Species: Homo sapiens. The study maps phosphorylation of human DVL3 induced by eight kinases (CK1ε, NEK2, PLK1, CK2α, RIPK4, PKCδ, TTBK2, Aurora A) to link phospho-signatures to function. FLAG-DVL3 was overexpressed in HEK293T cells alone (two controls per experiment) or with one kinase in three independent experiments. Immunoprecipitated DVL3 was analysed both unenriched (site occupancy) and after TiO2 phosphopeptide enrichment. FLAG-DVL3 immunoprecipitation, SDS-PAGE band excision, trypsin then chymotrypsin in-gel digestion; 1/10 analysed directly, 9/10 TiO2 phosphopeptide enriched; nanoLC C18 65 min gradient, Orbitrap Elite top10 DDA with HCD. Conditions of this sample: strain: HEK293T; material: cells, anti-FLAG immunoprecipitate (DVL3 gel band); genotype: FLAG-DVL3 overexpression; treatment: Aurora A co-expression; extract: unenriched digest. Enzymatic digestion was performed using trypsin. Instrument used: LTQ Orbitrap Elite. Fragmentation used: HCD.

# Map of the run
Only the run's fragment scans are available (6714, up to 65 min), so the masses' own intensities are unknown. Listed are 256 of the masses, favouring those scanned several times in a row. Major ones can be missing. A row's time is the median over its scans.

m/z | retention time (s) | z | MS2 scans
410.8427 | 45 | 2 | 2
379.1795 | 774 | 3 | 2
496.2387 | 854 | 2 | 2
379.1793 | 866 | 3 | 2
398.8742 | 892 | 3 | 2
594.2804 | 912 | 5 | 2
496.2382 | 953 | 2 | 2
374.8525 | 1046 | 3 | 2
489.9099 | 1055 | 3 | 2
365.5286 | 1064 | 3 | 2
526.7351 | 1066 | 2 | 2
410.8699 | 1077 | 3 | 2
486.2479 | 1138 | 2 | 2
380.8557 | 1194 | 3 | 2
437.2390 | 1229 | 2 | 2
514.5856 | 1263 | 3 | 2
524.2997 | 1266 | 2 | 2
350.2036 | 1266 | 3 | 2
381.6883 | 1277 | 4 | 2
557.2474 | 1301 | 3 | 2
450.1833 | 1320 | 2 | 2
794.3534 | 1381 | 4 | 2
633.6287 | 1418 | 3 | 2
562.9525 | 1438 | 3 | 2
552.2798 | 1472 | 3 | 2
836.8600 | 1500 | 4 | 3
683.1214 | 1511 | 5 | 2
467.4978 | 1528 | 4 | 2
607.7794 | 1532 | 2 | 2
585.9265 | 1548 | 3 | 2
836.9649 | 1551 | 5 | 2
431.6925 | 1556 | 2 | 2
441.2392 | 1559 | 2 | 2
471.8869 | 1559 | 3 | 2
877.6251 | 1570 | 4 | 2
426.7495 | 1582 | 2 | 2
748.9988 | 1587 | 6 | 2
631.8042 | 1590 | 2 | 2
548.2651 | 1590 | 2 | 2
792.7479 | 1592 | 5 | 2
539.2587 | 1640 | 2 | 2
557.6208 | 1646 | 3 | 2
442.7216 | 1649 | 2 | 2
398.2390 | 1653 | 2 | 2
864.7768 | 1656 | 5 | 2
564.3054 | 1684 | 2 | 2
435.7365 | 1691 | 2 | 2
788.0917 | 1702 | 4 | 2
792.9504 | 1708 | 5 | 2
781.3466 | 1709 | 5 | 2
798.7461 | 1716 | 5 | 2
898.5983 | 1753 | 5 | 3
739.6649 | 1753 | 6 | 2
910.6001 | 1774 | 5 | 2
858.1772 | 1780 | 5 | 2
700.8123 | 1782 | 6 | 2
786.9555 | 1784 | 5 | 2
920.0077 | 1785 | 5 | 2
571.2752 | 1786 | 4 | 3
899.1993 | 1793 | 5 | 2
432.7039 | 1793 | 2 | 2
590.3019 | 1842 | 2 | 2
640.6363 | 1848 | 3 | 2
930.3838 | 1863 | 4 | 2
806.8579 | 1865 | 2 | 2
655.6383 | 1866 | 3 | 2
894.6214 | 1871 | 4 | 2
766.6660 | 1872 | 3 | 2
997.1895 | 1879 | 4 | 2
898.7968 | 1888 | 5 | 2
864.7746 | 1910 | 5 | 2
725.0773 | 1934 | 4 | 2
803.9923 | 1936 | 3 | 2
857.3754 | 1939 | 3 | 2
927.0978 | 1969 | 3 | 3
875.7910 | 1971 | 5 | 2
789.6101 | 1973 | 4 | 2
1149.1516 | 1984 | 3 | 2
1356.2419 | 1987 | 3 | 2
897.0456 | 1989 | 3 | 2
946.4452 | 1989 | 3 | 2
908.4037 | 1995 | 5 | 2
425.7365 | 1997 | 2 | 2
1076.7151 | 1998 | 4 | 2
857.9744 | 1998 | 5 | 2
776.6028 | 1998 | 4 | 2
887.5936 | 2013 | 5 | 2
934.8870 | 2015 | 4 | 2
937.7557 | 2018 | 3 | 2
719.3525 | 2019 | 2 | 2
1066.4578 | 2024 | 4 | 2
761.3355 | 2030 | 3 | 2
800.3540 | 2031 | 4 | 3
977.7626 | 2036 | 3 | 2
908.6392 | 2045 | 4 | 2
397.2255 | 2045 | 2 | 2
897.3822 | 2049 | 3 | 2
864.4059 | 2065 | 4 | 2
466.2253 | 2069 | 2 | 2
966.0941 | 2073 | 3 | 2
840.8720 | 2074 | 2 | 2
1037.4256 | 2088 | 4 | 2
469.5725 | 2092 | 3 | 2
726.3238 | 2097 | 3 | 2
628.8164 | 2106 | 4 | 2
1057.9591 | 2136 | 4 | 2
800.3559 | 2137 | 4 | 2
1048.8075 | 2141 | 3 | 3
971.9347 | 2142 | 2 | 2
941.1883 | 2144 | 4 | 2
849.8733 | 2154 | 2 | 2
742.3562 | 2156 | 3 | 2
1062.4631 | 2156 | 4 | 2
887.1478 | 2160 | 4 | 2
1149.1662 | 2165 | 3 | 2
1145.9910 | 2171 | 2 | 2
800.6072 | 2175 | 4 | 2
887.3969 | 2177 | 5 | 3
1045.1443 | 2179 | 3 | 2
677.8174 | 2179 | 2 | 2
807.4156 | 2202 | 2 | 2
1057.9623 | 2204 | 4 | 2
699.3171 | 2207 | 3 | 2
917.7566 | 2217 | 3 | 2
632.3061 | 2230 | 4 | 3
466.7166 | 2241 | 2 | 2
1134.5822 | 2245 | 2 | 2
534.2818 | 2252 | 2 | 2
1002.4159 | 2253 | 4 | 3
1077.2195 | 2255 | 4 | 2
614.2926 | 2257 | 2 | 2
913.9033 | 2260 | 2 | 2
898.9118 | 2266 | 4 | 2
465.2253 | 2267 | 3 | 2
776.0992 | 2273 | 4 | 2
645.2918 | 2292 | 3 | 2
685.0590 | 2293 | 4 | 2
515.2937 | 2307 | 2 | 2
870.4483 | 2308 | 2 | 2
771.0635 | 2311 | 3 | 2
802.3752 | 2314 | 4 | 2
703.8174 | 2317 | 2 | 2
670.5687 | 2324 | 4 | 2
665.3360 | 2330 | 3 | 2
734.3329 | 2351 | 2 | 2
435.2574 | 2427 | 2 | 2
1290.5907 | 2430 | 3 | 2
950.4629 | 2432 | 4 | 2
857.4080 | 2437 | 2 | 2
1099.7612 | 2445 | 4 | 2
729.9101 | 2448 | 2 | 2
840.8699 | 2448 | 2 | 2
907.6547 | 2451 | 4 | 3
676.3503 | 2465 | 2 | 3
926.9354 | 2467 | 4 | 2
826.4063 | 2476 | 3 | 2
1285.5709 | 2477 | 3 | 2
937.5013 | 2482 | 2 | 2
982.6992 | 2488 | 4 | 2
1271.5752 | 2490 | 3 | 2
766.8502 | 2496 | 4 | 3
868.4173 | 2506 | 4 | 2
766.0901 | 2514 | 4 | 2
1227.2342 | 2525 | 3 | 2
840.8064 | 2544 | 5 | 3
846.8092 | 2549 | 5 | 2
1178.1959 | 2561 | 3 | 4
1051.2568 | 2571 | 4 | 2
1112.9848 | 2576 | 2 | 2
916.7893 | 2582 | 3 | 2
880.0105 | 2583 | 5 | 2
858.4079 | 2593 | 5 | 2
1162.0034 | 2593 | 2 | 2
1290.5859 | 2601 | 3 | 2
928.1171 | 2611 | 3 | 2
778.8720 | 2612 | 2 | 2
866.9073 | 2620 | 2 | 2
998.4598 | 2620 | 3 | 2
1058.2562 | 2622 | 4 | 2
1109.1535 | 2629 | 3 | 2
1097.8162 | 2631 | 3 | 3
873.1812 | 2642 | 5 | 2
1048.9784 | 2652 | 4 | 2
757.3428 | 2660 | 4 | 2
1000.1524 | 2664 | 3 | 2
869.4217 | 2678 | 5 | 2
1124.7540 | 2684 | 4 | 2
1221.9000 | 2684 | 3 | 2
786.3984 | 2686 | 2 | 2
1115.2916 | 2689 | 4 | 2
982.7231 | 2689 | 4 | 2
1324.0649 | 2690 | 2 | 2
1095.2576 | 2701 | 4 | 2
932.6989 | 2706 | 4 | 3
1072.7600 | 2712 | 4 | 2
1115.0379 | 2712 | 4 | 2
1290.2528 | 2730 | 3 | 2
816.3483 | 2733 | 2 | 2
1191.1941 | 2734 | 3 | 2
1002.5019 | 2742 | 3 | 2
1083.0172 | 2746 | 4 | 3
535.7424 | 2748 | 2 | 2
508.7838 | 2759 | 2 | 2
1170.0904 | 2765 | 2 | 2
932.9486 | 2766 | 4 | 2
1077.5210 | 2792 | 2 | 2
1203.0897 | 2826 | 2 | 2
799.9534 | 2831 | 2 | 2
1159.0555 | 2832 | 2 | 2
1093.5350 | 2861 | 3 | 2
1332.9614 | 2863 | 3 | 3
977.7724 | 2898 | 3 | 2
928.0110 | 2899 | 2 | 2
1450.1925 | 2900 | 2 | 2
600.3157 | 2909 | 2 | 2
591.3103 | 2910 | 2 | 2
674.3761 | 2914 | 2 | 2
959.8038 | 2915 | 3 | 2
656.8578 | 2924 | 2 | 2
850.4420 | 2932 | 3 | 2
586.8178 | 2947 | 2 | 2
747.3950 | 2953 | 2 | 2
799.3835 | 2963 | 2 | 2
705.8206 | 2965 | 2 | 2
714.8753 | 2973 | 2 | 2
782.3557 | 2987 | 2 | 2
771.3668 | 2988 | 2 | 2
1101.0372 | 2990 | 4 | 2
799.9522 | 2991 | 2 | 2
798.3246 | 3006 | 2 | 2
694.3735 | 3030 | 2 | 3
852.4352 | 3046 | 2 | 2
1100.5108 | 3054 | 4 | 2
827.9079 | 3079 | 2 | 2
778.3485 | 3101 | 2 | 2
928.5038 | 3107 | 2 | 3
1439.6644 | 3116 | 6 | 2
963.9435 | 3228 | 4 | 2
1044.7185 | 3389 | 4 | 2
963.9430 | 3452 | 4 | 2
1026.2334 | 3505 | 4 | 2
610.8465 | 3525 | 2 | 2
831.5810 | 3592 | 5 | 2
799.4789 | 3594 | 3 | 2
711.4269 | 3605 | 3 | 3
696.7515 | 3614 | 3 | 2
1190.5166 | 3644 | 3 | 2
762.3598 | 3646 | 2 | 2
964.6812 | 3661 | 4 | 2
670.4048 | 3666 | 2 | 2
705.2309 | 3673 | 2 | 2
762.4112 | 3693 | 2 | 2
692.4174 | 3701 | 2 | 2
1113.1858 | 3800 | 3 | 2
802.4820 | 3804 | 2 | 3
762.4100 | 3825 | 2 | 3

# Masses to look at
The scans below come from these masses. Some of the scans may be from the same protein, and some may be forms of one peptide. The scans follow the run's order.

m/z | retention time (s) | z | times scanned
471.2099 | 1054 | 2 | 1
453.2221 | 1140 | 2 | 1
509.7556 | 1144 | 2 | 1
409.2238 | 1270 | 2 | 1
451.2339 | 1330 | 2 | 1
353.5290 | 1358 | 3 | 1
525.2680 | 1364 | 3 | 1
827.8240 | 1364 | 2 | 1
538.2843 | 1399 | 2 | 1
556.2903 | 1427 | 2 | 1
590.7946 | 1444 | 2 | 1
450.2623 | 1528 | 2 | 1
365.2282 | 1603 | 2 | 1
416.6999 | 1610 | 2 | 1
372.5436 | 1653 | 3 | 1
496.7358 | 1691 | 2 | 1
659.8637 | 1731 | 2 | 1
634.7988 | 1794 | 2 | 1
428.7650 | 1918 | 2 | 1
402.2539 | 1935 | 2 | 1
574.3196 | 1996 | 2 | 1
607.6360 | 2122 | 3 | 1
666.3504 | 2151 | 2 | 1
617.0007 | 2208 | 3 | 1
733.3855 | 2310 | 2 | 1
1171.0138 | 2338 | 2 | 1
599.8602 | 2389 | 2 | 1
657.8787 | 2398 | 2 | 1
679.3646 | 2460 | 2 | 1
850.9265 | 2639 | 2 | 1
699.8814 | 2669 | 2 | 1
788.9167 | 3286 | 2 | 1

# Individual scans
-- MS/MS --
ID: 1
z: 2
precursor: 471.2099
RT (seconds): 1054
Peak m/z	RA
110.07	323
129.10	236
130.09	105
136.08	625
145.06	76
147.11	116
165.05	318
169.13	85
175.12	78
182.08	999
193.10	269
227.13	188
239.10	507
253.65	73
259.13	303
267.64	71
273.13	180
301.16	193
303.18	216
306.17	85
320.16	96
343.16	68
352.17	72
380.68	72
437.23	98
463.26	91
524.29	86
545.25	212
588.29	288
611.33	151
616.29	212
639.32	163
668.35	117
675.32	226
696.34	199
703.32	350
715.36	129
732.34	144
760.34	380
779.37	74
Best match: SGRPM(ox)ASGY
Estimated confidence: 99%
Also possible: none close
Protein: A-kinase anchor protein 8-like (AKAP8L, Q9ULX6)
Labelled peaks:
m/z 182.08: y1
m/z 136.08: imm. Y
m/z 239.10: y2
m/z 760.34: b8
m/z 703.32: b7
m/z 588.29: a6
m/z 675.32: a7
m/z 616.29: b6
m/z 545.25: b5
m/z 696.34: b8-64
m/z 301.16: b3
m/z 273.13: b5^2
m/z 639.32: b7-64
m/z 732.34: a8
m/z 145.06: b2
m/z 352.17: b7^2
m/z 380.68: b8^2
m/z 343.16: b7-18^2

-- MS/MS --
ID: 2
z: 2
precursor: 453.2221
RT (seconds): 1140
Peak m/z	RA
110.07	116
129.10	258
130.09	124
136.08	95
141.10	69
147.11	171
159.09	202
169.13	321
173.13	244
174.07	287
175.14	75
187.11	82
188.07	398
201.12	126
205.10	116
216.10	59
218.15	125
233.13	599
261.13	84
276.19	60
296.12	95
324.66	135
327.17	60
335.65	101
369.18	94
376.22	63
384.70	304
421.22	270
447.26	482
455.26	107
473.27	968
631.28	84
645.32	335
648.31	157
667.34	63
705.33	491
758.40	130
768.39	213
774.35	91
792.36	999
Best match: M(ox)LGDPGTAK
Estimated confidence: 99%
Also possible: none close
Protein: DNA replication licensing factor MCM5 (MCM5, P33992)
Labelled peaks:
m/z 473.27: y5
m/z 233.13: a2
m/z 645.32: y7
m/z 421.22: prec-64^2
m/z 129.10: y1-18
m/z 147.11: y1
m/z 758.40: y8
m/z 201.12: y2-17
m/z 218.15: y2
m/z 130.09: y1-17
m/z 455.26: y5-18
m/z 369.18: b4-64
m/z 261.13: b2
m/z 376.22: y4
m/z 327.17: internal PGTA

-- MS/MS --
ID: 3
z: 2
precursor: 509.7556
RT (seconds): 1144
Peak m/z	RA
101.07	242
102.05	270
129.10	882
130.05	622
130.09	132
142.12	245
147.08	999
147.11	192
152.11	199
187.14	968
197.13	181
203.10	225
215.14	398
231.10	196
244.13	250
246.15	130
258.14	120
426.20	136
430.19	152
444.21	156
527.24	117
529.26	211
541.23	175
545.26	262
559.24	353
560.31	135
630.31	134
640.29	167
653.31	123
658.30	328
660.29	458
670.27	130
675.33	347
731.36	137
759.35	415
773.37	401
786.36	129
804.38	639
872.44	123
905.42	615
Best match: LTEDKADVQ
Estimated confidence: 99%
Also possible: none close
Protein: Transcription intermediary factor 1-beta (TRIM28, Q13263)
Labelled peaks:
m/z 147.08: y1
m/z 187.14: a2
m/z 804.38: y7
m/z 130.05: y1-17
m/z 905.42: y8
m/z 773.37: b7
m/z 215.14: b2
m/z 675.33: y6
m/z 658.30: y6-17
m/z 102.05: imm. E
m/z 244.13: internal DK
m/z 101.07: imm. Q
m/z 203.10: internal TE-28
m/z 231.10: internal TE
m/z 197.13: b2-18
m/z 444.21: y8-18^2
m/z 430.19: internal DKAD
m/z 560.31: y5
m/z 246.15: y2
m/z 786.36: y7-18
m/z 872.44: b8

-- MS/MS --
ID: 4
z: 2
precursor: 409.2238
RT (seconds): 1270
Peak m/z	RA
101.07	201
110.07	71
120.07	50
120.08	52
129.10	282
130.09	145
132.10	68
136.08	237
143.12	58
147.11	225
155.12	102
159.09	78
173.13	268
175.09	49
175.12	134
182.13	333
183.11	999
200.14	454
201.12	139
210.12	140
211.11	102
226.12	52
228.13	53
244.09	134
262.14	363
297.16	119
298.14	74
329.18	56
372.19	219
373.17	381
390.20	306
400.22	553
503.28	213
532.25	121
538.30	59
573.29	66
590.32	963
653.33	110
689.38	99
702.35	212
Best match: QVSLQDK
Estimated confidence: 99%
Also possible: none close
Protein: Chymotrypsinogen A (P00766, Bos taurus) (or a close relative), a common contaminant
Labelled peaks:
m/z 183.11: internal SL-18
m/z 590.32: y5
m/z 400.22: prec-18^2
m/z 200.14: a2
m/z 373.17: y3-17
m/z 262.14: y2
m/z 390.20: y3
m/z 129.10: y1-18
m/z 173.13: internal SL-28
m/z 147.11: y1
m/z 372.19: y3-18
m/z 503.28: y4
m/z 101.07: a1
m/z 130.09: y1-17
m/z 210.12: b2-18
m/z 201.12: internal SL
m/z 244.09: internal QD
m/z 297.16: b3-18
m/z 653.33: b6-18
m/z 211.11: b2-17
m/z 689.38: y6
m/z 298.14: b3-17
m/z 573.29: y5-17
m/z 538.30: b5-18
m/z 329.18: internal SLQ
m/z 228.13: b2

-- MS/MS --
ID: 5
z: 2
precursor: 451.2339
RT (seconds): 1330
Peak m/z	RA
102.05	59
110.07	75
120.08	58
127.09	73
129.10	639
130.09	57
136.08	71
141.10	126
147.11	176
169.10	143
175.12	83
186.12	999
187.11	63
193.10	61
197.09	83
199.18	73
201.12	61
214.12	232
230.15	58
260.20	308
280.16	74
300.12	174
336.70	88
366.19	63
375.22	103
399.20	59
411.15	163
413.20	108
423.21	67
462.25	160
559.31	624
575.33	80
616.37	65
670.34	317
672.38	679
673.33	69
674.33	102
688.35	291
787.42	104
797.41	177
Best match: NVEPSDLK
Estimated confidence: 99%
Also possible: none close
Protein: Glycogen phosphorylase, liver form (PYGL, P06737)
Labelled peaks:
m/z 186.12: a2
m/z 129.10: y1-18
m/z 559.31: y5
m/z 670.34: y6-18
m/z 260.20: y2
m/z 688.35: y6
m/z 214.12: b2
m/z 147.11: y1
m/z 300.12: internal PSD
m/z 462.25: y4
m/z 413.20: internal VEPS
m/z 787.42: y7
m/z 375.22: y3
m/z 197.09: b2-17
m/z 280.16: y5^2
m/z 102.05: imm. E
m/z 130.09: y1-17

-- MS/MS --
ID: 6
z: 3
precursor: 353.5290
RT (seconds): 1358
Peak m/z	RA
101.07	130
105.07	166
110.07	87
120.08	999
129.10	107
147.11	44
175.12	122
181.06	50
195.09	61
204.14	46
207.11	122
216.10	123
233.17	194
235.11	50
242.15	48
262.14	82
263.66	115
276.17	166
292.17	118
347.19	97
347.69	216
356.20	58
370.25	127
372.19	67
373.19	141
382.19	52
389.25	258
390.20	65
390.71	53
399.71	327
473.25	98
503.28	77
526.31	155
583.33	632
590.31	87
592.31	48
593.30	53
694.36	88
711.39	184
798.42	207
Best match: LFSQGHLTR
Estimated confidence: 99%
Also possible: none close
Protein: Double-stranded RNA-specific adenosine deaminase (ADAR, P55265)
Labelled peaks:
m/z 120.08: imm. F
m/z 583.33: y5
m/z 399.71: y7^2
m/z 389.25: y3
m/z 347.69: y6-17^2
m/z 798.42: y7
m/z 233.17: a2
m/z 711.39: y6
m/z 276.17: y2
m/z 526.31: y4
m/z 101.07: imm. Q
m/z 216.10: internal SQ
m/z 207.11: internal FS-28
m/z 175.12: y1
m/z 292.17: y5^2
m/z 263.66: y4^2
m/z 473.25: y8^2
m/z 347.19: y6-18^2
m/z 694.36: y6-17
m/z 110.07: imm. H
m/z 195.09: internal GH
m/z 356.20: y6^2
m/z 390.71: y7-18^2
m/z 235.11: internal FS

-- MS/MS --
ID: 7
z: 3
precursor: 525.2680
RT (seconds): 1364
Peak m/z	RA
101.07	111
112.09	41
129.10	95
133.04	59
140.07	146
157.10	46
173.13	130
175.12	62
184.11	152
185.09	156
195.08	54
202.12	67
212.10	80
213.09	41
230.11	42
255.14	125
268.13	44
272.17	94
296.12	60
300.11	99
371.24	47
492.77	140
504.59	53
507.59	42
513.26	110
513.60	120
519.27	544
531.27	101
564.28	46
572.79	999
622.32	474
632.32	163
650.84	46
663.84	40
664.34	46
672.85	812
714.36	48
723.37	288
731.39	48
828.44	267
Best match: QTTVC(cam)RPVTC(cam)VPR
Estimated confidence: 99%
Also possible: none close
Protein: Keratin-associated protein 2-1 (KRTAP2-1, Q9BYU5) (or a close relative), a common contaminant
Labelled peaks:
m/z 572.79: y9^2
m/z 672.85: y11^2
m/z 519.27: prec-18^3
m/z 622.32: y10^2
m/z 723.37: y12^2
m/z 828.44: y7
m/z 632.32: y5
m/z 492.77: y8^2
m/z 255.14: y2-17
m/z 101.07: a1
m/z 513.26: b9-18^2
m/z 531.27: y4
m/z 272.17: y2
m/z 212.10: b2-18
m/z 202.12: a2
m/z 175.12: y1
m/z 133.04: imm. C(cam)
m/z 714.36: y6-17
m/z 731.39: y6
m/z 371.24: y3
m/z 664.34: y11-18^2 iso1
m/z 564.28: y9-17^2
m/z 230.11: b2
m/z 213.09: b2-17
m/z 112.09: imm. R-17
m/z 663.84: y11-18^2

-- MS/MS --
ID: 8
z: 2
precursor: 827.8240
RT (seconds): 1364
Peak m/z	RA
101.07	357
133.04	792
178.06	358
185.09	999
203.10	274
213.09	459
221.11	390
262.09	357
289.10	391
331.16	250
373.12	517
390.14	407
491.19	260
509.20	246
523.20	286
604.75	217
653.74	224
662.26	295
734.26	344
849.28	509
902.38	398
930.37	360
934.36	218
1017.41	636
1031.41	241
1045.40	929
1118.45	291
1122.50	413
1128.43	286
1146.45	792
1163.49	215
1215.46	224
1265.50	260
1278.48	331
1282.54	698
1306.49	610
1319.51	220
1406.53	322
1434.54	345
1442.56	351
Best match: DPC(cam)C(cam)C(cam)RPVTC(cam)QTT
Estimated confidence: 99%
Also possible: none close
Protein: Keratin-associated protein 2-1 (KRTAP2-1, Q9BYU5) (or a close relative), a common contaminant
Labelled peaks:
m/z 185.09: a2
m/z 1045.40: b8
m/z 133.04: imm. C(cam)
m/z 1146.45: b9
m/z 1282.54: y10
m/z 1017.41: a8
m/z 1306.49: b10
m/z 373.12: b3
m/z 849.28: b6
m/z 213.09: b2
m/z 1122.50: y9
m/z 390.14: internal TC(cam)Q
m/z 289.10: internal C(cam)Q
m/z 221.11: y2
m/z 101.07: imm. Q
m/z 262.09: internal TC(cam)
m/z 1442.56: y11
m/z 1434.54: b11
m/z 734.26: internal PC(cam)C(cam)C(cam)R
m/z 1278.48: a10
m/z 1118.45: a9
m/z 523.20: b8^2
m/z 1128.43: b9-18
m/z 203.10: y2-18
m/z 1265.50: y10-17
m/z 491.19: y4-18
m/z 331.16: y3-18
m/z 509.20: y4
m/z 653.74: b10^2

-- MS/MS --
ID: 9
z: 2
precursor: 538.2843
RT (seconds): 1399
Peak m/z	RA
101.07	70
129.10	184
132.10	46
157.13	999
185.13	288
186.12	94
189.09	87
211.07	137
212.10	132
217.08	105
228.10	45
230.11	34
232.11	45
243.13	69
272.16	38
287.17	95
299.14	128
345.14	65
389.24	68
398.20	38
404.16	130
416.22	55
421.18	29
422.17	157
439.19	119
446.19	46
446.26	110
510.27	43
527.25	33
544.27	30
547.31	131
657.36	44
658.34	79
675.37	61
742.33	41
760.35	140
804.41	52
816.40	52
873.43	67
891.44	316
Best match: AISEQTGKEL
Estimated confidence: 99%
Also possible: none close
Protein: ATP-citrate synthase (ACLY, P53396)
Labelled peaks:
m/z 157.13: a2
m/z 891.44: y8
m/z 185.13: b2
m/z 212.10: internal QT-18
m/z 547.31: y5
m/z 446.26: y4
m/z 217.08: internal SE
m/z 287.17: internal TGK
m/z 186.12: internal GK
m/z 189.09: internal SE-28
m/z 658.34: y6-17
m/z 101.07: imm. Q
m/z 243.13: y2-18
m/z 389.24: y3
m/z 873.43: y8-18
m/z 345.14: internal SEQ
m/z 675.37: y6
m/z 416.22: internal TGKE
m/z 804.41: y7
m/z 446.19: internal SEQT
m/z 132.10: y1
m/z 657.36: y6-18
m/z 272.16: b3
m/z 230.11: internal QT

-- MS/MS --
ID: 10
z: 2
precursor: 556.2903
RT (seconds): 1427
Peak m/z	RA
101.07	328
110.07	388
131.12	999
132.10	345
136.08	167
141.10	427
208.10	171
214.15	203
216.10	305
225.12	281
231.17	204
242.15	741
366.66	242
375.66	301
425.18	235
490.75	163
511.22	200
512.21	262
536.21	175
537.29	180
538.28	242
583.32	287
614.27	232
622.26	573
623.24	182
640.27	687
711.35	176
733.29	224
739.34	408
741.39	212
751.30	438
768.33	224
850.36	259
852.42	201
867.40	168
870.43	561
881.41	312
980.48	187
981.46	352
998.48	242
Best match: IQEASHSQVL
Estimated confidence: 99%
Also possible: none close
Protein: Keratin, type I cuticular Ha2 (KRT32, Q14532) (or a close relative), a common contaminant
Labelled peaks:
m/z 242.15: b2
m/z 870.43: y8
m/z 110.07: imm. H
m/z 981.46: y9-17
m/z 132.10: y1
m/z 101.07: imm. Q
m/z 881.41: b8
m/z 583.32: y5
m/z 225.12: b2-17
m/z 998.48: y9
m/z 425.18: internal EASH
m/z 741.39: y7
m/z 231.17: y2
m/z 214.15: a2
m/z 852.42: y8-18
m/z 980.48: b9
m/z 490.75: b9^2

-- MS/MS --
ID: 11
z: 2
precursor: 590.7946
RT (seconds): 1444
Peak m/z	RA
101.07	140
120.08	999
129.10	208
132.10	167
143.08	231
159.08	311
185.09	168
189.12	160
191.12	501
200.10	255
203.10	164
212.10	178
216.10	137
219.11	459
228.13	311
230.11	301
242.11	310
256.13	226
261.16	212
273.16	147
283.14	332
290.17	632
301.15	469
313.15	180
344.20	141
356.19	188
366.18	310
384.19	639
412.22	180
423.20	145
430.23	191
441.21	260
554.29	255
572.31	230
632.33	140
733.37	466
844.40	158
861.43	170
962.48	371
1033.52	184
Best match: FATQTEELNK
Estimated confidence: 99%
Also possible: none close
Protein: Keratin, type I cuticular Ha3-I (KRT33A, O76009) (or a close relative), a common contaminant
Labelled peaks:
m/z 120.08: imm. F
m/z 191.12: a2
m/z 301.15: internal ATQ
m/z 733.37: y6
m/z 219.11: b2
m/z 962.48: y8
m/z 283.14: internal ATQ-18
m/z 261.16: y2
m/z 129.10: y1-18
m/z 1033.52: y9
m/z 861.43: y7
m/z 844.40: y7-17
m/z 101.07: imm. Q
m/z 632.33: y5

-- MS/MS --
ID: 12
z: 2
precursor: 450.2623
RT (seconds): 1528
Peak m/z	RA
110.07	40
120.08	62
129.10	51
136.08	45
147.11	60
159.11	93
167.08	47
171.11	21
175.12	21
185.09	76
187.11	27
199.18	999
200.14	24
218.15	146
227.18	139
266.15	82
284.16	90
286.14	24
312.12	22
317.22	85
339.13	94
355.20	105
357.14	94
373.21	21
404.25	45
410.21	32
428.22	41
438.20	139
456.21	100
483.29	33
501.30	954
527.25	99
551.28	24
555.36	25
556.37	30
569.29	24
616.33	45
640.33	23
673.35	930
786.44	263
Best match: LIGDPSVAK
Estimated confidence: 99%
Also possible: none close
Protein: DNA replication licensing factor MCM3 (MCM3, P25205)
Labelled peaks:
m/z 199.18: a2
m/z 501.30: y5
m/z 673.35: y7
m/z 786.44: y8
m/z 218.15: y2
m/z 227.18: b2
m/z 355.20: internal PSVA
m/z 357.14: internal GDPS
m/z 159.11: internal SV-28
m/z 284.16: internal PSV
m/z 317.22: y3
m/z 266.15: internal PSV-18
m/z 185.09: internal PS
m/z 147.11: y1
m/z 129.10: y1-18
m/z 167.08: internal PS-18
m/z 404.25: y4
m/z 616.33: y6
m/z 483.29: y5-18
m/z 187.11: internal SV
m/z 200.14: y2-18
m/z 286.14: internal IGD
m/z 171.11: internal IG

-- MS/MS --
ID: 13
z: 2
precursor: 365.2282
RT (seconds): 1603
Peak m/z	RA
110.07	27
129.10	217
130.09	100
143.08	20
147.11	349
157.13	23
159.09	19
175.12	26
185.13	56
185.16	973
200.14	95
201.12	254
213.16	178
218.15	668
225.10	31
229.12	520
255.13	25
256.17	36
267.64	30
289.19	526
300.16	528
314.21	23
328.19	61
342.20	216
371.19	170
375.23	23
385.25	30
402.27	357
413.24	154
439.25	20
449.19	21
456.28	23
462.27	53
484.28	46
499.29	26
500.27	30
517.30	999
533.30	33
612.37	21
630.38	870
Best match: VLDLAAK
Estimated confidence: 99%
Also possible: none close
Protein: ATP-citrate synthase (ACLY, P53396)
Labelled peaks:
m/z 517.30: y5
m/z 185.16: a2
m/z 630.38: y6
m/z 218.15: y2
m/z 300.16: internal DLA
m/z 289.19: y3
m/z 229.12: internal LD
m/z 402.27: y4
m/z 147.11: y1
m/z 201.12: y2-17
m/z 129.10: y1-18
m/z 342.20: internal LDL
m/z 213.16: b2
m/z 371.19: internal DLAA
m/z 413.24: internal LDLA
m/z 130.09: y1-17
m/z 200.14: y2-18
m/z 328.19: b3
m/z 185.13: internal LA
m/z 256.17: internal LAA
m/z 500.27: y5-17
m/z 385.25: y4-17
m/z 499.29: y5-18
m/z 157.13: internal LA-28
m/z 612.37: y6-18
m/z 143.08: internal AA

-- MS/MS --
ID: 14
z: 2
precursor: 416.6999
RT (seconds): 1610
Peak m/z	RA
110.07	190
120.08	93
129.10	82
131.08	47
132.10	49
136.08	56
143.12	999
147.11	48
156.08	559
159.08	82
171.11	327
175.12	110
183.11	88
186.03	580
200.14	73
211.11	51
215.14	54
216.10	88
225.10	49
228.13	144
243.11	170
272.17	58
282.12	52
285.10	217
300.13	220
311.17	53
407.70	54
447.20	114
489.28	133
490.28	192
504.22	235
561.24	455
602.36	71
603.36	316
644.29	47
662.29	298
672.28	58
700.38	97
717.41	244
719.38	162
Best match: GLTGGFGSH
Estimated confidence: 99%
Also possible: none close
Protein: Keratin, type II cuticular Hb6 (KRT86, O43790) (or a close relative), a common contaminant
Labelled peaks:
m/z 143.12: a2
m/z 156.08: y1
m/z 561.24: y6
m/z 171.11: b2
m/z 662.29: y7
m/z 504.22: y5
m/z 300.13: y3
m/z 110.07: imm. H
m/z 243.11: y2
m/z 447.20: y4
m/z 120.08: imm. F
m/z 216.10: internal TGG
m/z 159.08: internal TG
m/z 272.17: b3
m/z 407.70: prec-18^2
m/z 215.14: internal LT
m/z 311.17: b4-18
m/z 282.12: y3-18
m/z 225.10: y2-18
m/z 644.29: y7-18
m/z 131.08: internal TG-28

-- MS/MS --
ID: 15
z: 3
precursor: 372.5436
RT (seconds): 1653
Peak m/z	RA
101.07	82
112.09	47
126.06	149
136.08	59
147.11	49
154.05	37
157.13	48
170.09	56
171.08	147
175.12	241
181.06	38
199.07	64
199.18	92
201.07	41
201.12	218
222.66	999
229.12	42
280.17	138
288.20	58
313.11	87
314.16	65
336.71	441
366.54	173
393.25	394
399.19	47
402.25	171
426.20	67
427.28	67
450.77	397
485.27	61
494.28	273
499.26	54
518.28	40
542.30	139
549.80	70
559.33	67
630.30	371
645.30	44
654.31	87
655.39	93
Best match: QSDIIDLRR
Estimated confidence: 99%
Also possible: none close
Protein: Keratin, type I cuticular Ha2 (KRT32, Q14532) (or a close relative), a common contaminant
Labelled peaks:
m/z 222.66: y3^2
m/z 336.71: y5^2
m/z 450.77: y7^2
m/z 393.25: y6^2
m/z 494.28: y8^2
m/z 175.12: y1
m/z 201.12: internal DI-28
m/z 366.54: prec-18^3
m/z 542.30: y4-17
m/z 280.17: y4^2
m/z 655.39: y5-17
m/z 654.31: b6-18
m/z 313.11: b3-18
m/z 101.07: a1
m/z 426.20: b4-18
m/z 559.33: y4
m/z 427.28: y3-17
m/z 199.07: b2-17
m/z 485.27: y8-18^2
m/z 112.09: imm. R-17
m/z 229.12: internal DI

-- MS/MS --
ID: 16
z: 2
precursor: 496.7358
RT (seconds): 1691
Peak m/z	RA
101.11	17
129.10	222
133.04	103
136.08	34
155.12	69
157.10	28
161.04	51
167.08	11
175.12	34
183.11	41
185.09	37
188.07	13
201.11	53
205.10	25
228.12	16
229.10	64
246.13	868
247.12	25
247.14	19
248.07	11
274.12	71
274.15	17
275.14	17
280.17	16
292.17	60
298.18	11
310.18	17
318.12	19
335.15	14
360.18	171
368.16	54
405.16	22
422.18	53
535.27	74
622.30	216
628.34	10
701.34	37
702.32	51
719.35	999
Best match: C(cam)LPSLSC(cam)R
Estimated confidence: 99%
Also possible: none close
Protein: Keratin, type I cuticular Ha1 (KRT31, Q15323) (or a close relative), a common contaminant
Labelled peaks:
m/z 719.35: y6
m/z 246.13: a2
m/z 622.30: y5
m/z 360.18: y6^2
m/z 133.04: a1
m/z 535.27: y4
m/z 274.12: b2
m/z 422.18: y3
m/z 702.32: y6-17
m/z 701.34: y6-18
m/z 185.09: internal PS
m/z 175.12: y1
m/z 157.10: internal PS-28
m/z 405.16: y3-17
m/z 318.12: y2-17
m/z 280.17: internal LPS-18
m/z 335.15: y2
m/z 298.18: internal LPS
m/z 167.08: internal PS-18
m/z 248.07: internal SC(cam)

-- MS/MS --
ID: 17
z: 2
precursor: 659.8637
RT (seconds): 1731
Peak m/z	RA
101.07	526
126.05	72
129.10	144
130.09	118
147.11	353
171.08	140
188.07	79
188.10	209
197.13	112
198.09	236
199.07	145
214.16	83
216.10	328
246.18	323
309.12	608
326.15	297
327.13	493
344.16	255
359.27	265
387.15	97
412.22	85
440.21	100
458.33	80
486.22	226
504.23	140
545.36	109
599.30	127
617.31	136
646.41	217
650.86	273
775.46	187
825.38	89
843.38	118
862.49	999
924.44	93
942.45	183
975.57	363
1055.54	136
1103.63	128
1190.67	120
Best match: QSQISETSVIVK
Estimated confidence: 99%
Also possible: none close
Protein: Keratin, type II cuticular Hb2 (KRT82, Q9NSB4) (or a close relative), a common contaminant
Labelled peaks:
m/z 862.49: y8
m/z 101.07: a1
m/z 327.13: b3-17
m/z 975.57: y9
m/z 147.11: y1
m/z 216.10: b2
m/z 246.18: y2
m/z 326.15: b3-18
m/z 650.86: prec-18^2
m/z 359.27: y3
m/z 344.16: b3
m/z 198.09: b2-18
m/z 646.41: y6
m/z 188.10: a2
m/z 775.46: y7
m/z 942.45: b9-18
m/z 199.07: b2-17
m/z 129.10: y1-18
m/z 1055.54: b10-18
m/z 1103.63: y10
m/z 1190.67: y11
m/z 843.38: b8-18
m/z 130.09: y1-17
m/z 545.36: y5
m/z 440.21: b4-17
m/z 458.33: y4

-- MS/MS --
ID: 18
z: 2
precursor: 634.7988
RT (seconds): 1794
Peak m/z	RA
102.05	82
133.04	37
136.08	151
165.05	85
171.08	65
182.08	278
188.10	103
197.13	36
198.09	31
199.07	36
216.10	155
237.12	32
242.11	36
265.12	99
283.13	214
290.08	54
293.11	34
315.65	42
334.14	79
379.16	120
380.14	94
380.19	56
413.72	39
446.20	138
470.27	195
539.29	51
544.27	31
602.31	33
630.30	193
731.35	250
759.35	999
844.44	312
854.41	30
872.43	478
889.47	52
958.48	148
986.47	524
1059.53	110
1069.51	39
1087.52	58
Best match: ARLEC(cam)EINTY
Estimated confidence: 99%
Also possible: none close
Protein: Keratin, type I cuticular Ha1 (KRT31, Q15323) (or a close relative), a common contaminant
Labelled peaks:
m/z 759.35: b6
m/z 986.47: b8
m/z 872.43: b7
m/z 844.44: a7
m/z 182.08: y1
m/z 731.35: a6
m/z 283.13: y2
m/z 470.27: b4
m/z 630.30: b5
m/z 216.10: internal NT
m/z 136.08: imm. Y
m/z 958.48: a8
m/z 379.16: y3-18
m/z 1059.53: a9
m/z 188.10: internal NT-28
m/z 265.12: y2-18
m/z 102.05: imm. E
m/z 1087.52: b9
m/z 290.08: internal EC(cam)
m/z 315.65: b5^2
m/z 1069.51: b9-18
m/z 133.04: imm. C(cam)
m/z 602.31: a5
m/z 198.09: internal NT-18
m/z 544.27: b9^2
m/z 854.41: b7-18

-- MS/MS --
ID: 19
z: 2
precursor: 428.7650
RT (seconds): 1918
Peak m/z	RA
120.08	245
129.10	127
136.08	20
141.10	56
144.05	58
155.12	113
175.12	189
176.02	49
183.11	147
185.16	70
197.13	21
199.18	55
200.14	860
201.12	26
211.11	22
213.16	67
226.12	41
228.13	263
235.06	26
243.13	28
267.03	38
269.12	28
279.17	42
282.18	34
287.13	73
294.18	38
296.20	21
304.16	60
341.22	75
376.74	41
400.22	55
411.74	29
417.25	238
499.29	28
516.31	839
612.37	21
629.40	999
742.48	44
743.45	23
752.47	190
Best match: NLIVIER
Estimated confidence: 99%
Also possible: none close
Protein: Transcription intermediary factor 1-beta (TRIM28, Q13263)
Labelled peaks:
m/z 629.40: y5
m/z 200.14: a2
m/z 516.31: y4
m/z 228.13: b2
m/z 417.25: y3
m/z 175.12: y1
m/z 341.22: b3
m/z 287.13: y2-17
m/z 185.16: internal IV-28
m/z 213.16: internal IV
m/z 304.16: y2
m/z 400.22: y3-17
m/z 742.48: y6
m/z 499.29: y4-17
m/z 211.11: b2-17
m/z 612.37: y5-17

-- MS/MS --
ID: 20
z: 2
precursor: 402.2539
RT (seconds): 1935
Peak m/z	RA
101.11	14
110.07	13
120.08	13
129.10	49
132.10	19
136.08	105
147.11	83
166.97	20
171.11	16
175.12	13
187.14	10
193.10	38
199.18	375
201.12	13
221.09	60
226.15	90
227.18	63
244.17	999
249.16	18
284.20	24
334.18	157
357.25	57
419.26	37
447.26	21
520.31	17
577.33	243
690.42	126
Best match: LLGYIPK
Estimated confidence: 99%
Also possible: none close
Protein: Coatomer subunit beta' (COPB2, P35606) (or a close relative)
Labelled peaks:
m/z 244.17: y2
m/z 199.18: a2
m/z 577.33: y5
m/z 334.18: internal LGY
m/z 690.42: y6
m/z 136.08: imm. Y
m/z 226.15: y2-18
m/z 147.11: y1
m/z 227.18: b2
m/z 221.09: internal GY
m/z 357.25: y3
m/z 129.10: y1-18
m/z 193.10: internal GY-28
m/z 419.26: a4
m/z 284.20: b3
m/z 447.26: b4
m/z 520.31: y4
m/z 171.11: internal LG
m/z 101.11: imm. K

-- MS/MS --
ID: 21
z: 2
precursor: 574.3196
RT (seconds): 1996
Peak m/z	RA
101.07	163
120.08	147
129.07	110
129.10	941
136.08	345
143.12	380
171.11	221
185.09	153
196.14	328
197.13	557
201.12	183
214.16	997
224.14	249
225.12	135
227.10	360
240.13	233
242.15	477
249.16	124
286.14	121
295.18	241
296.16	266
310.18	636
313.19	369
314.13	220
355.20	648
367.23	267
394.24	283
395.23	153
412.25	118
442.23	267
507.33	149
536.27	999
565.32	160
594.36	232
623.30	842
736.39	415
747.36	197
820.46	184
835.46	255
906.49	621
Best match: QLAVISPEKY
Estimated confidence: 99%
Also possible: none close
Protein: Zinc finger RNA-binding protein (ZFR, Q96KR1)
Labelled peaks:
m/z 536.27: y4
m/z 214.16: a2
m/z 623.30: y5
m/z 355.20: internal PEK
m/z 310.18: y2
m/z 906.49: y8
m/z 242.15: b2
m/z 736.39: y6
m/z 143.12: internal AV-28
m/z 313.19: b3
m/z 227.10: internal PE
m/z 136.08: imm. Y
m/z 394.24: b4-18
m/z 442.23: internal SPEK
m/z 296.16: b3-17
m/z 835.46: y7
m/z 224.14: b2-18
m/z 295.18: b3-18
m/z 594.36: b6-18
m/z 171.11: internal AV
m/z 314.13: internal SPE
m/z 820.46: b8-18
m/z 201.12: internal IS
m/z 101.07: a1
m/z 565.32: prec-18^2
m/z 395.23: b4-17
m/z 185.09: internal SP
m/z 507.33: b5-18
m/z 225.12: b2-17
m/z 412.25: b4

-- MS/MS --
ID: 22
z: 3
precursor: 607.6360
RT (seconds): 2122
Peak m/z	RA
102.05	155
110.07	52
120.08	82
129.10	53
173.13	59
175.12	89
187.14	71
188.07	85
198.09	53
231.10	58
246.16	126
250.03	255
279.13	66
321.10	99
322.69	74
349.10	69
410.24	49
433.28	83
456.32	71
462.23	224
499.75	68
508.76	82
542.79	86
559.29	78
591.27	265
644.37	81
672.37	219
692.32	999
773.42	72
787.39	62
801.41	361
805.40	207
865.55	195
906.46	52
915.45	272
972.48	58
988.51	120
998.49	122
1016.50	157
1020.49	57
Best match: SLRDSLENTLTESEAR
Estimated confidence: 99%
Also possible: none close
Protein: Keratin, type I cuticular Ha2 (KRT32, Q14532) (or a close relative), a common contaminant
Labelled peaks:
m/z 692.32: y6
m/z 801.41: b7
m/z 915.45: b8
m/z 591.27: y5
m/z 462.23: y4
m/z 672.37: b6
m/z 805.40: y7
m/z 1016.50: b9
m/z 102.05: imm. E
m/z 246.16: y2
m/z 998.49: b9-18
m/z 988.51: a9
m/z 175.12: y1
m/z 508.76: b9^2
m/z 644.37: a6
m/z 559.29: b5
m/z 773.42: a7
m/z 499.75: b9-18^2
m/z 787.39: y7-18
m/z 173.13: a2
m/z 231.10: internal TE
m/z 1020.49: y9
m/z 906.46: y8

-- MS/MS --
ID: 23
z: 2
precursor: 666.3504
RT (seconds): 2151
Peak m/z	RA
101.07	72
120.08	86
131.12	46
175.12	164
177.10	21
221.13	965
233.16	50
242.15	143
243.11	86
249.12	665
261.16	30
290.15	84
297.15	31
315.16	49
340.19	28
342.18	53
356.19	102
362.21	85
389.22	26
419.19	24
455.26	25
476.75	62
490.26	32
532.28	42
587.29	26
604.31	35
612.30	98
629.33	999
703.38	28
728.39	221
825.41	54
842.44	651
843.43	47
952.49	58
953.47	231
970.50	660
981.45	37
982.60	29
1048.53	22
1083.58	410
Best match: TFIQNVPLEDR
Estimated confidence: 99%
Also possible: none close
Protein: Heterogeneous nuclear ribonucleoprotein U (HNRNPU, Q00839)
Labelled peaks:
m/z 629.33: y5
m/z 221.13: a2
m/z 249.12: b2
m/z 970.50: y8
m/z 842.44: y7
m/z 1083.58: y9
m/z 953.47: y8-17
m/z 728.39: y6
m/z 175.12: y1
m/z 242.15: internal IQ
m/z 356.19: y6-17^2
m/z 612.30: y5-17
m/z 243.11: internal QN
m/z 120.08: imm. F
m/z 362.21: b3
m/z 290.15: y2
m/z 101.07: imm. Q
m/z 476.75: y8-18^2
m/z 952.49: y8-18
m/z 825.41: y7-17
m/z 342.18: internal QNV
m/z 233.16: internal FI-28
m/z 315.16: y5^2
m/z 532.28: y4
m/z 604.31: b5
m/z 490.26: b4
m/z 261.16: internal FI
m/z 340.19: internal PLE
m/z 703.38: b6
m/z 389.22: internal FIQ
m/z 587.29: b5-17
m/z 455.26: internal IQNV
m/z 419.19: y3

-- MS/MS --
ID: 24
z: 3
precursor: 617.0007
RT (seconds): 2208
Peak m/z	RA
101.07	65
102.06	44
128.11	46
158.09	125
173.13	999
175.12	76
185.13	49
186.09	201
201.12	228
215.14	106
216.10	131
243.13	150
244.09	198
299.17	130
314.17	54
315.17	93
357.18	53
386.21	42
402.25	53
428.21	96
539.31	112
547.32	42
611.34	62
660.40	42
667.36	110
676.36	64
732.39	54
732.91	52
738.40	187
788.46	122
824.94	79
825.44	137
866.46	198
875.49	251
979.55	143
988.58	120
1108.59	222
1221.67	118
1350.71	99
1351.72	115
Best match: TVNALEIELQAQHNLR
Estimated confidence: 99%
Also possible: none close
Protein: Keratin, type I cuticular Ha1 (KRT31, Q15323) (or a close relative), a common contaminant
Labelled peaks:
m/z 173.13: a2
m/z 201.12: b2
m/z 1108.59: y9
m/z 186.09: internal NA
m/z 866.46: y7
m/z 738.40: y6
m/z 243.13: internal LE
m/z 979.55: y8
m/z 825.44: y14^2 iso1
m/z 299.17: internal NAL
m/z 158.09: y1-17
m/z 1221.67: y10
m/z 1351.72: y11 iso1
m/z 539.31: y4
m/z 667.36: y5
m/z 215.14: internal LE-28
m/z 1350.71: y11
m/z 428.21: internal NALE
m/z 315.17: b3
m/z 824.94: y14^2
m/z 175.12: y1
m/z 101.07: imm. Q
m/z 611.34: y10^2
m/z 732.39: y12^2
m/z 314.17: internal ALE
m/z 402.25: y3
m/z 185.13: internal AL
m/z 102.06: imm. E
m/z 386.21: b4

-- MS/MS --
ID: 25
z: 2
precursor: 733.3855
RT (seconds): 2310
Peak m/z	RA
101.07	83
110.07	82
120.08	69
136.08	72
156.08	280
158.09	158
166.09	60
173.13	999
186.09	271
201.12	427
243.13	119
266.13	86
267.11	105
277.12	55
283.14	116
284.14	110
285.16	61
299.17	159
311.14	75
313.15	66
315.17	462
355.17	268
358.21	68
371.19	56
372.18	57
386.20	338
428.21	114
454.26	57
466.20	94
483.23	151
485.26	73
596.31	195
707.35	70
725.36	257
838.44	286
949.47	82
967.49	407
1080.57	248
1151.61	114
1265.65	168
Compared with scan 24, the neutral mass is about 383.22 Da lighter. Shared peaks include that scan's b2, b3 and b4. Moved by the same mass: that scan's y5 to 284.14 (y2 here), y6 to 355.17 (y3 here), y7 to 483.23 (y4 here), y8 to 596.31 (y5 here), y9 to 725.36 (y6 here).
Best match: TVNALEIELQAQH
Estimated confidence: 99%
Also possible: none close
Protein: Keratin, type I cuticular Ha1 (KRT31, Q15323) (or a close relative), a common contaminant
Labelled peaks:
m/z 173.13: a2
m/z 315.17: b3
m/z 201.12: b2
m/z 967.49: y8
m/z 386.20: b4
m/z 838.44: y7
m/z 156.08: y1
m/z 186.09: internal NA
m/z 355.17: y3
m/z 725.36: y6
m/z 1080.57: y9
m/z 596.31: y5
m/z 1265.65: y11
m/z 299.17: internal NAL
m/z 158.09: internal NA-28
m/z 483.23: y4
m/z 243.13: internal LE
m/z 1151.61: y10
m/z 428.21: internal NALE
m/z 284.14: y2
m/z 267.11: y2-17
m/z 466.20: y4-17
m/z 266.13: y2-18
m/z 101.07: imm. Q
m/z 110.07: imm. H
m/z 949.47: y8-18
m/z 485.26: internal LEIE
m/z 707.35: y6-18
m/z 358.21: a4
m/z 285.16: internal VNA
m/z 372.18: internal EIE
m/z 371.19: internal ELQ

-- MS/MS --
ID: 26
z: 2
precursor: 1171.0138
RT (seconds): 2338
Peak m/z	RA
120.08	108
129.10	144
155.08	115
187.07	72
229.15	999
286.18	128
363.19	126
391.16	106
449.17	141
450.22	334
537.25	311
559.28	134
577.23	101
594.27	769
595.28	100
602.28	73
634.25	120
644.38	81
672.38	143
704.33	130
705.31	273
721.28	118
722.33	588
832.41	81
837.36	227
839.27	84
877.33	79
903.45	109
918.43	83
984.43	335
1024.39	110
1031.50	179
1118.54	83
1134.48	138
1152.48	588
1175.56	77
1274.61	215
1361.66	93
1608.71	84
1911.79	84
Best match: IKDAMIC(cam)AGASGVSSC(cam)MGDSGGPL
Estimated confidence: 99%
Also possible: none close
Protein: Chymotrypsinogen A (P00766, Bos taurus), a common contaminant
Labelled peaks:
m/z 229.15: y2
m/z 1274.61: b13
m/z 1031.50: b10
m/z 672.38: b6
m/z 559.28: b5
m/z 286.18: y3
m/z 903.45: b8
m/z 1361.66: b14
m/z 1608.71: b16
m/z 1911.79: b19
m/z 1118.54: b11
m/z 832.41: b7
m/z 644.38: a6
m/z 1175.56: b12
m/z 602.28: y7

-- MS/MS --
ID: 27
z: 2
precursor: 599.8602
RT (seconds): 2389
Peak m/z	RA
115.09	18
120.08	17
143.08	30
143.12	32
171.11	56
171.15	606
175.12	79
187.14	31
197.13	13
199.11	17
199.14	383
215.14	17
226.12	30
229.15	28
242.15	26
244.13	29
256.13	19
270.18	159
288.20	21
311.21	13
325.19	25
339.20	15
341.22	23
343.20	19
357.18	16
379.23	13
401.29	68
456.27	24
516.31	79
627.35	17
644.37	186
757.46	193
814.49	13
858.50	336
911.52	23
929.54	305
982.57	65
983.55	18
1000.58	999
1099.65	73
Best match: VVAATLQDIIR
Estimated confidence: 99%
Also possible: none close
Protein: Glycogen phosphorylase, liver form (PYGL, P06737) (or a close relative)
Labelled peaks:
m/z 1000.58: y9
m/z 171.15: a2
m/z 199.14: b2
m/z 858.50: y7
m/z 929.54: y8
m/z 757.46: y6
m/z 644.37: y5
m/z 270.18: b3
m/z 175.12: y1
m/z 516.31: y4
m/z 1099.65: y10
m/z 401.29: y3
m/z 982.57: y9-18
m/z 171.11: internal VA
m/z 143.12: internal VA-28
m/z 187.14: internal TL-28
m/z 226.12: internal AAT-18
m/z 143.08: internal AA
m/z 244.13: internal AAT
m/z 242.15: internal LQ
m/z 325.19: internal TLQ-18
m/z 456.27: y8-18^2
m/z 911.52: b9
m/z 341.22: b4
m/z 288.20: y2
m/z 343.20: internal TLQ
m/z 115.09: internal AA-28
m/z 983.55: y9-17
m/z 215.14: internal TL
m/z 627.35: y5-17
m/z 357.18: internal LQD
m/z 379.23: y6^2
m/z 197.13: internal TL-18

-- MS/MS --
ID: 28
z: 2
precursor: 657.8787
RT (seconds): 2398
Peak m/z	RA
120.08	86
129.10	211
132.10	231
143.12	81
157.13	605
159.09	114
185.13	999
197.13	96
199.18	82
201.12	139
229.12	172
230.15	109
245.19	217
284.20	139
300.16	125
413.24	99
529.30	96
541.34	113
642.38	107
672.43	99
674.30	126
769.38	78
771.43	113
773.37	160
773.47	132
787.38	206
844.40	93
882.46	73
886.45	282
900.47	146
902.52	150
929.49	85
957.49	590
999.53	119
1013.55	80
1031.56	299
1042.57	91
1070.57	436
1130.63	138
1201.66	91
Best match: LAVEETKGELLL
Estimated confidence: 98%
Also possible: none close
Protein: N-alpha-acetyltransferase 15, NatA auxiliary subunit (NAA15, Q9BXJ9)
Labelled peaks:
m/z 185.13: b2
m/z 157.13: a2
m/z 957.49: b9
m/z 1070.57: b10
m/z 1031.56: y9
m/z 132.10: y1
m/z 245.19: y2
m/z 229.12: internal VE
m/z 902.52: y8
m/z 284.20: b3
m/z 201.12: internal VE-28
m/z 1130.63: y10
m/z 773.47: y7
m/z 300.16: internal AVE
m/z 771.43: b7
m/z 230.15: internal TK
m/z 672.43: y6
m/z 413.24: b4
m/z 1201.66: y11
m/z 1013.55: y9-18

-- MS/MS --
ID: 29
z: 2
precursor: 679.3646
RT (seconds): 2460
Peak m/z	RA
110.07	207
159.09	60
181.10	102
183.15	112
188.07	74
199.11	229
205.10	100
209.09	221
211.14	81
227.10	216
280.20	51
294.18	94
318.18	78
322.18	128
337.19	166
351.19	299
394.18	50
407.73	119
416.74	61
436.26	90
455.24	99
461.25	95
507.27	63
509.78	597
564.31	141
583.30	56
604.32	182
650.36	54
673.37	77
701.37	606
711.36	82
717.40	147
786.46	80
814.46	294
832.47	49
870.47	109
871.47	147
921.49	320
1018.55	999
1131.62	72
Best match: EPLPPIQQHIW
Estimated confidence: 99%
Also possible: none close
Protein: X-ray repair cross-complementing protein 5 (XRCC5, P13010)
Labelled peaks:
m/z 1018.55: y8
m/z 701.37: internal PPIQQH
m/z 509.78: y8^2
m/z 921.49: y7
m/z 199.11: a2
m/z 209.09: b2-18
m/z 227.10: b2
m/z 110.07: imm. H
m/z 604.32: internal PIQQH
m/z 717.40: internal PIQQHI
m/z 564.31: internal PPIQQ
m/z 322.18: b3-18
m/z 183.15: internal PL-28
m/z 205.10: y1
m/z 455.24: y3
m/z 461.25: y7^2
m/z 436.26: internal PPIQ
m/z 711.36: y5
m/z 211.14: internal PL
m/z 318.18: y2
m/z 1131.62: y9
m/z 507.27: internal IQQH
m/z 159.09: imm. W
m/z 583.30: y4
m/z 394.18: internal QQH

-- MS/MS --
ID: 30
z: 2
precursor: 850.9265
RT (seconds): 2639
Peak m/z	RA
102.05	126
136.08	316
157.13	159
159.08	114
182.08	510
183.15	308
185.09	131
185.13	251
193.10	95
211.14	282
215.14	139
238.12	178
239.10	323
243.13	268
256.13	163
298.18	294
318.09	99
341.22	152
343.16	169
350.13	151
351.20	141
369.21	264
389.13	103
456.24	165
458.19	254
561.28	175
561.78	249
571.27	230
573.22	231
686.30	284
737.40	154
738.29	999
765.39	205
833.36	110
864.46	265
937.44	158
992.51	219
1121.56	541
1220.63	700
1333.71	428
Best match: LASELNHVQEVLEGY
Estimated confidence: 99%
Also possible: none close
Protein: Keratin, type II cuticular Hb6 (KRT86, O43790) (or a close relative), a common contaminant
Labelled peaks:
m/z 1220.63: b11
m/z 1121.56: b10
m/z 182.08: y1
m/z 1333.71: b12
m/z 239.10: y2
m/z 136.08: imm. Y
m/z 243.13: internal EL
m/z 864.46: b8
m/z 185.13: b2
m/z 992.51: b9
m/z 765.39: b7
m/z 561.28: b10^2
m/z 456.24: internal VQEV
m/z 157.13: a2
m/z 737.40: a7
m/z 350.13: y3-18
m/z 215.14: internal EL-28
m/z 102.05: imm. E
m/z 159.08: internal AS

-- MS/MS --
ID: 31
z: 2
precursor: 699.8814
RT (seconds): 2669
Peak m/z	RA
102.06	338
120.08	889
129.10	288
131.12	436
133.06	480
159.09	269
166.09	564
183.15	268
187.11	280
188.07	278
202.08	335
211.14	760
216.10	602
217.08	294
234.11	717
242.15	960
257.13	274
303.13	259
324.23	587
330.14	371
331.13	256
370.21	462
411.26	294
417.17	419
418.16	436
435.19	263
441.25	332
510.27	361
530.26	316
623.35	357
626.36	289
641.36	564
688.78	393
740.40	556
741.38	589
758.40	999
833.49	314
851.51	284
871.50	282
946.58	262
Best match: LQQASLPLLSNTN
Estimated confidence: 99%
Also possible: none close
Protein: Chymotrypsinogen A (P00766, Bos taurus), a common contaminant
Labelled peaks:
m/z 758.40: y7
m/z 242.15: b2
m/z 211.14: internal LP
m/z 234.11: y2
m/z 216.10: y2-18
m/z 741.38: y7-17
m/z 324.23: internal LPL
m/z 641.36: b6
m/z 740.40: y7-18
m/z 133.06: y1
m/z 370.21: b3
m/z 418.16: y4-17
m/z 417.17: y4-18
m/z 330.14: y3-18
m/z 510.27: b5-18
m/z 623.35: b6-18
m/z 202.08: internal SN
m/z 441.25: b4
m/z 530.26: y5-18
m/z 833.49: b8-18
m/z 411.26: internal SLPL
m/z 217.08: y2-17
m/z 626.36: internal PLLSNT
m/z 851.51: b8
m/z 871.50: y8
m/z 257.13: internal QQ
m/z 183.15: internal LP-28
m/z 435.19: y4
m/z 946.58: b9-18
m/z 303.13: internal SNT
m/z 331.13: y3-17

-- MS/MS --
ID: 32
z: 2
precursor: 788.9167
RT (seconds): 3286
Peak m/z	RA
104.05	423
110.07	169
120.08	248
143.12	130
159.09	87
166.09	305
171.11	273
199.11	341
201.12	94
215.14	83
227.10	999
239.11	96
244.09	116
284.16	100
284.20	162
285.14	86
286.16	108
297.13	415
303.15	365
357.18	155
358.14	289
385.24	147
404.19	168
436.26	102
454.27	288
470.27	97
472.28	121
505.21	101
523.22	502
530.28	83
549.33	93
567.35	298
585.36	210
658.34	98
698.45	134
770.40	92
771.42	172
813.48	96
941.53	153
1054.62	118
Best match: AVITSLLDQIPEMF
Estimated confidence: 99%
Also possible: none close
Protein: Protein transport protein Sec24C (SEC24C, P53992)
Labelled peaks:
m/z 227.10: internal PE
m/z 523.22: y4
m/z 104.05: imm. M
m/z 297.13: y2
m/z 199.11: internal PE-28
m/z 166.09: y1
m/z 567.35: b6-18
m/z 358.14: internal PEM
m/z 454.27: b5-18
m/z 171.11: b2
m/z 120.08: imm. F
m/z 585.36: b6
m/z 284.20: b3
m/z 357.18: internal LDQ
m/z 941.53: b9
m/z 385.24: b4
m/z 698.45: b7
m/z 143.12: a2
m/z 472.28: b5
m/z 1054.62: b10
m/z 244.09: internal DQ
m/z 505.21: y4-18
m/z 470.27: internal LLDQ
m/z 813.48: b8
m/z 201.12: internal SL
m/z 215.14: internal IT

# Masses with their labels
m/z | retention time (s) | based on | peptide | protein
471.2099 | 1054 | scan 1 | SGRPM(ox)ASGY | AKAP8L
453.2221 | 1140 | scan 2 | M(ox)LGDPGTAK | MCM5
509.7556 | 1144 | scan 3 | LTEDKADVQ | TRIM28
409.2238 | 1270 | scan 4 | QVSLQDK | Chymotrypsinogen A (P00766) of Bos taurus (or a close relative), a contaminant
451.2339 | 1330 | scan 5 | NVEPSDLK | PYGL
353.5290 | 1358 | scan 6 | LFSQGHLTR | ADAR
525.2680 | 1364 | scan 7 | QTTVC(cam)RPVTC(cam)VPR | KRTAP2-1 (or a close relative), a contaminant
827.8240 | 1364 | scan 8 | DPC(cam)C(cam)C(cam)RPVTC(cam)QTT | KRTAP2-1 (or a close relative), a contaminant
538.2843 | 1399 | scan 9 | AISEQTGKEL | ACLY
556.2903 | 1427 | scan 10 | IQEASHSQVL | KRT32 (or a close relative), a contaminant
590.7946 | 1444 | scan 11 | FATQTEELNK | KRT33A (or a close relative), a contaminant
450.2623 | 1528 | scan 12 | LIGDPSVAK | MCM3
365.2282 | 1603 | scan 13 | VLDLAAK | ACLY
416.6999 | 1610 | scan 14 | GLTGGFGSH | KRT86 (or a close relative), a contaminant
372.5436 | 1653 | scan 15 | QSDIIDLRR | KRT32 (or a close relative), a contaminant
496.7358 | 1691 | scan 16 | C(cam)LPSLSC(cam)R | KRT31 (or a close relative), a contaminant
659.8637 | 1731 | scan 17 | QSQISETSVIVK | KRT82 (or a close relative), a contaminant
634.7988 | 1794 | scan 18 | ARLEC(cam)EINTY | KRT31 (or a close relative), a contaminant
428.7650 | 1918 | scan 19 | NLIVIER | TRIM28
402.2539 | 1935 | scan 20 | LLGYIPK | COPB2 (or a close relative)
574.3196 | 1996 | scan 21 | QLAVISPEKY | ZFR
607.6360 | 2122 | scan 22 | SLRDSLENTLTESEAR | KRT32 (or a close relative), a contaminant
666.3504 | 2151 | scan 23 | TFIQNVPLEDR | HNRNPU
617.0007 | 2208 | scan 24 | TVNALEIELQAQHNLR | KRT31 (or a close relative), a contaminant
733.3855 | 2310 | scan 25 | TVNALEIELQAQH | KRT31 (or a close relative), a contaminant
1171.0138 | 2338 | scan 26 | IKDAMIC(cam)AGASGVSSC(cam)MGDSGGPL | Chymotrypsinogen A (P00766) of Bos taurus, a contaminant
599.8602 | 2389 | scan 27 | VVAATLQDIIR | PYGL (or a close relative)
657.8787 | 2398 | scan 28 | LAVEETKGELLL | NAA15
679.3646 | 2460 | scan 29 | EPLPPIQQHIW | XRCC5
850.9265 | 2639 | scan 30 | LASELNHVQEVLEGY | KRT86 (or a close relative), a contaminant
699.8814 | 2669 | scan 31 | LQQASLPLLSNTN | Chymotrypsinogen A (P00766) of Bos taurus, a contaminant
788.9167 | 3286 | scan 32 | AVITSLLDQIPEMF | SEC24C

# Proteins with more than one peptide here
- Scans 3 and 19: 2 peptides of Transcription intermediary factor 1-beta (TRIM28, Q13263). These scans cover residues 518-524 and 775-783 of its 835 residues.
- Scans 4, 26 and 31: 3 peptides of Chymotrypsinogen A (P00766, Bos taurus), a common contaminant. These scans cover residues 30-36, 155-167 and 176-199 of its 245 residues. 1 of the peptides could also come from a close relative.
- Scans 5 and 27: 2 peptides of Glycogen phosphorylase, liver form (PYGL, P06737). These scans cover residues 300-310 and 827-834 of its 847 residues. 1 of the peptides could also come from a close relative.
- Scans 7 and 8: 2 peptides of Keratin-associated protein 2-1 (KRTAP2-1, Q9BYU5), a common contaminant. These scans cover residues 27-49 of its 128 residues. Each could also come from a close relative.
- Scans 9 and 13: 2 peptides of ATP-citrate synthase (ACLY, P53396). These scans cover residues 5-14 and 214-220 of its 1101 residues.
- Scans 10, 15 and 22: 3 peptides of Keratin, type I cuticular Ha2 (KRT32, Q14532), a common contaminant. These scans cover residues 128-137, 309-317 and 331-346 of its 448 residues.
- Scans 14 and 30: 2 peptides of Keratin, type II cuticular Hb6 (KRT86, O43790), a common contaminant. These scans cover residues 40-48 and 176-190 of its 486 residues. Each could also come from a close relative.
- Scans 16, 18, 24 and 25: 4 peptides of Keratin, type I cuticular Ha1 (KRT31, Q15323), a common contaminant. These scans cover residues 6-13, 278-293 and 347-356 of its 416 residues. Each could also come from a close relative.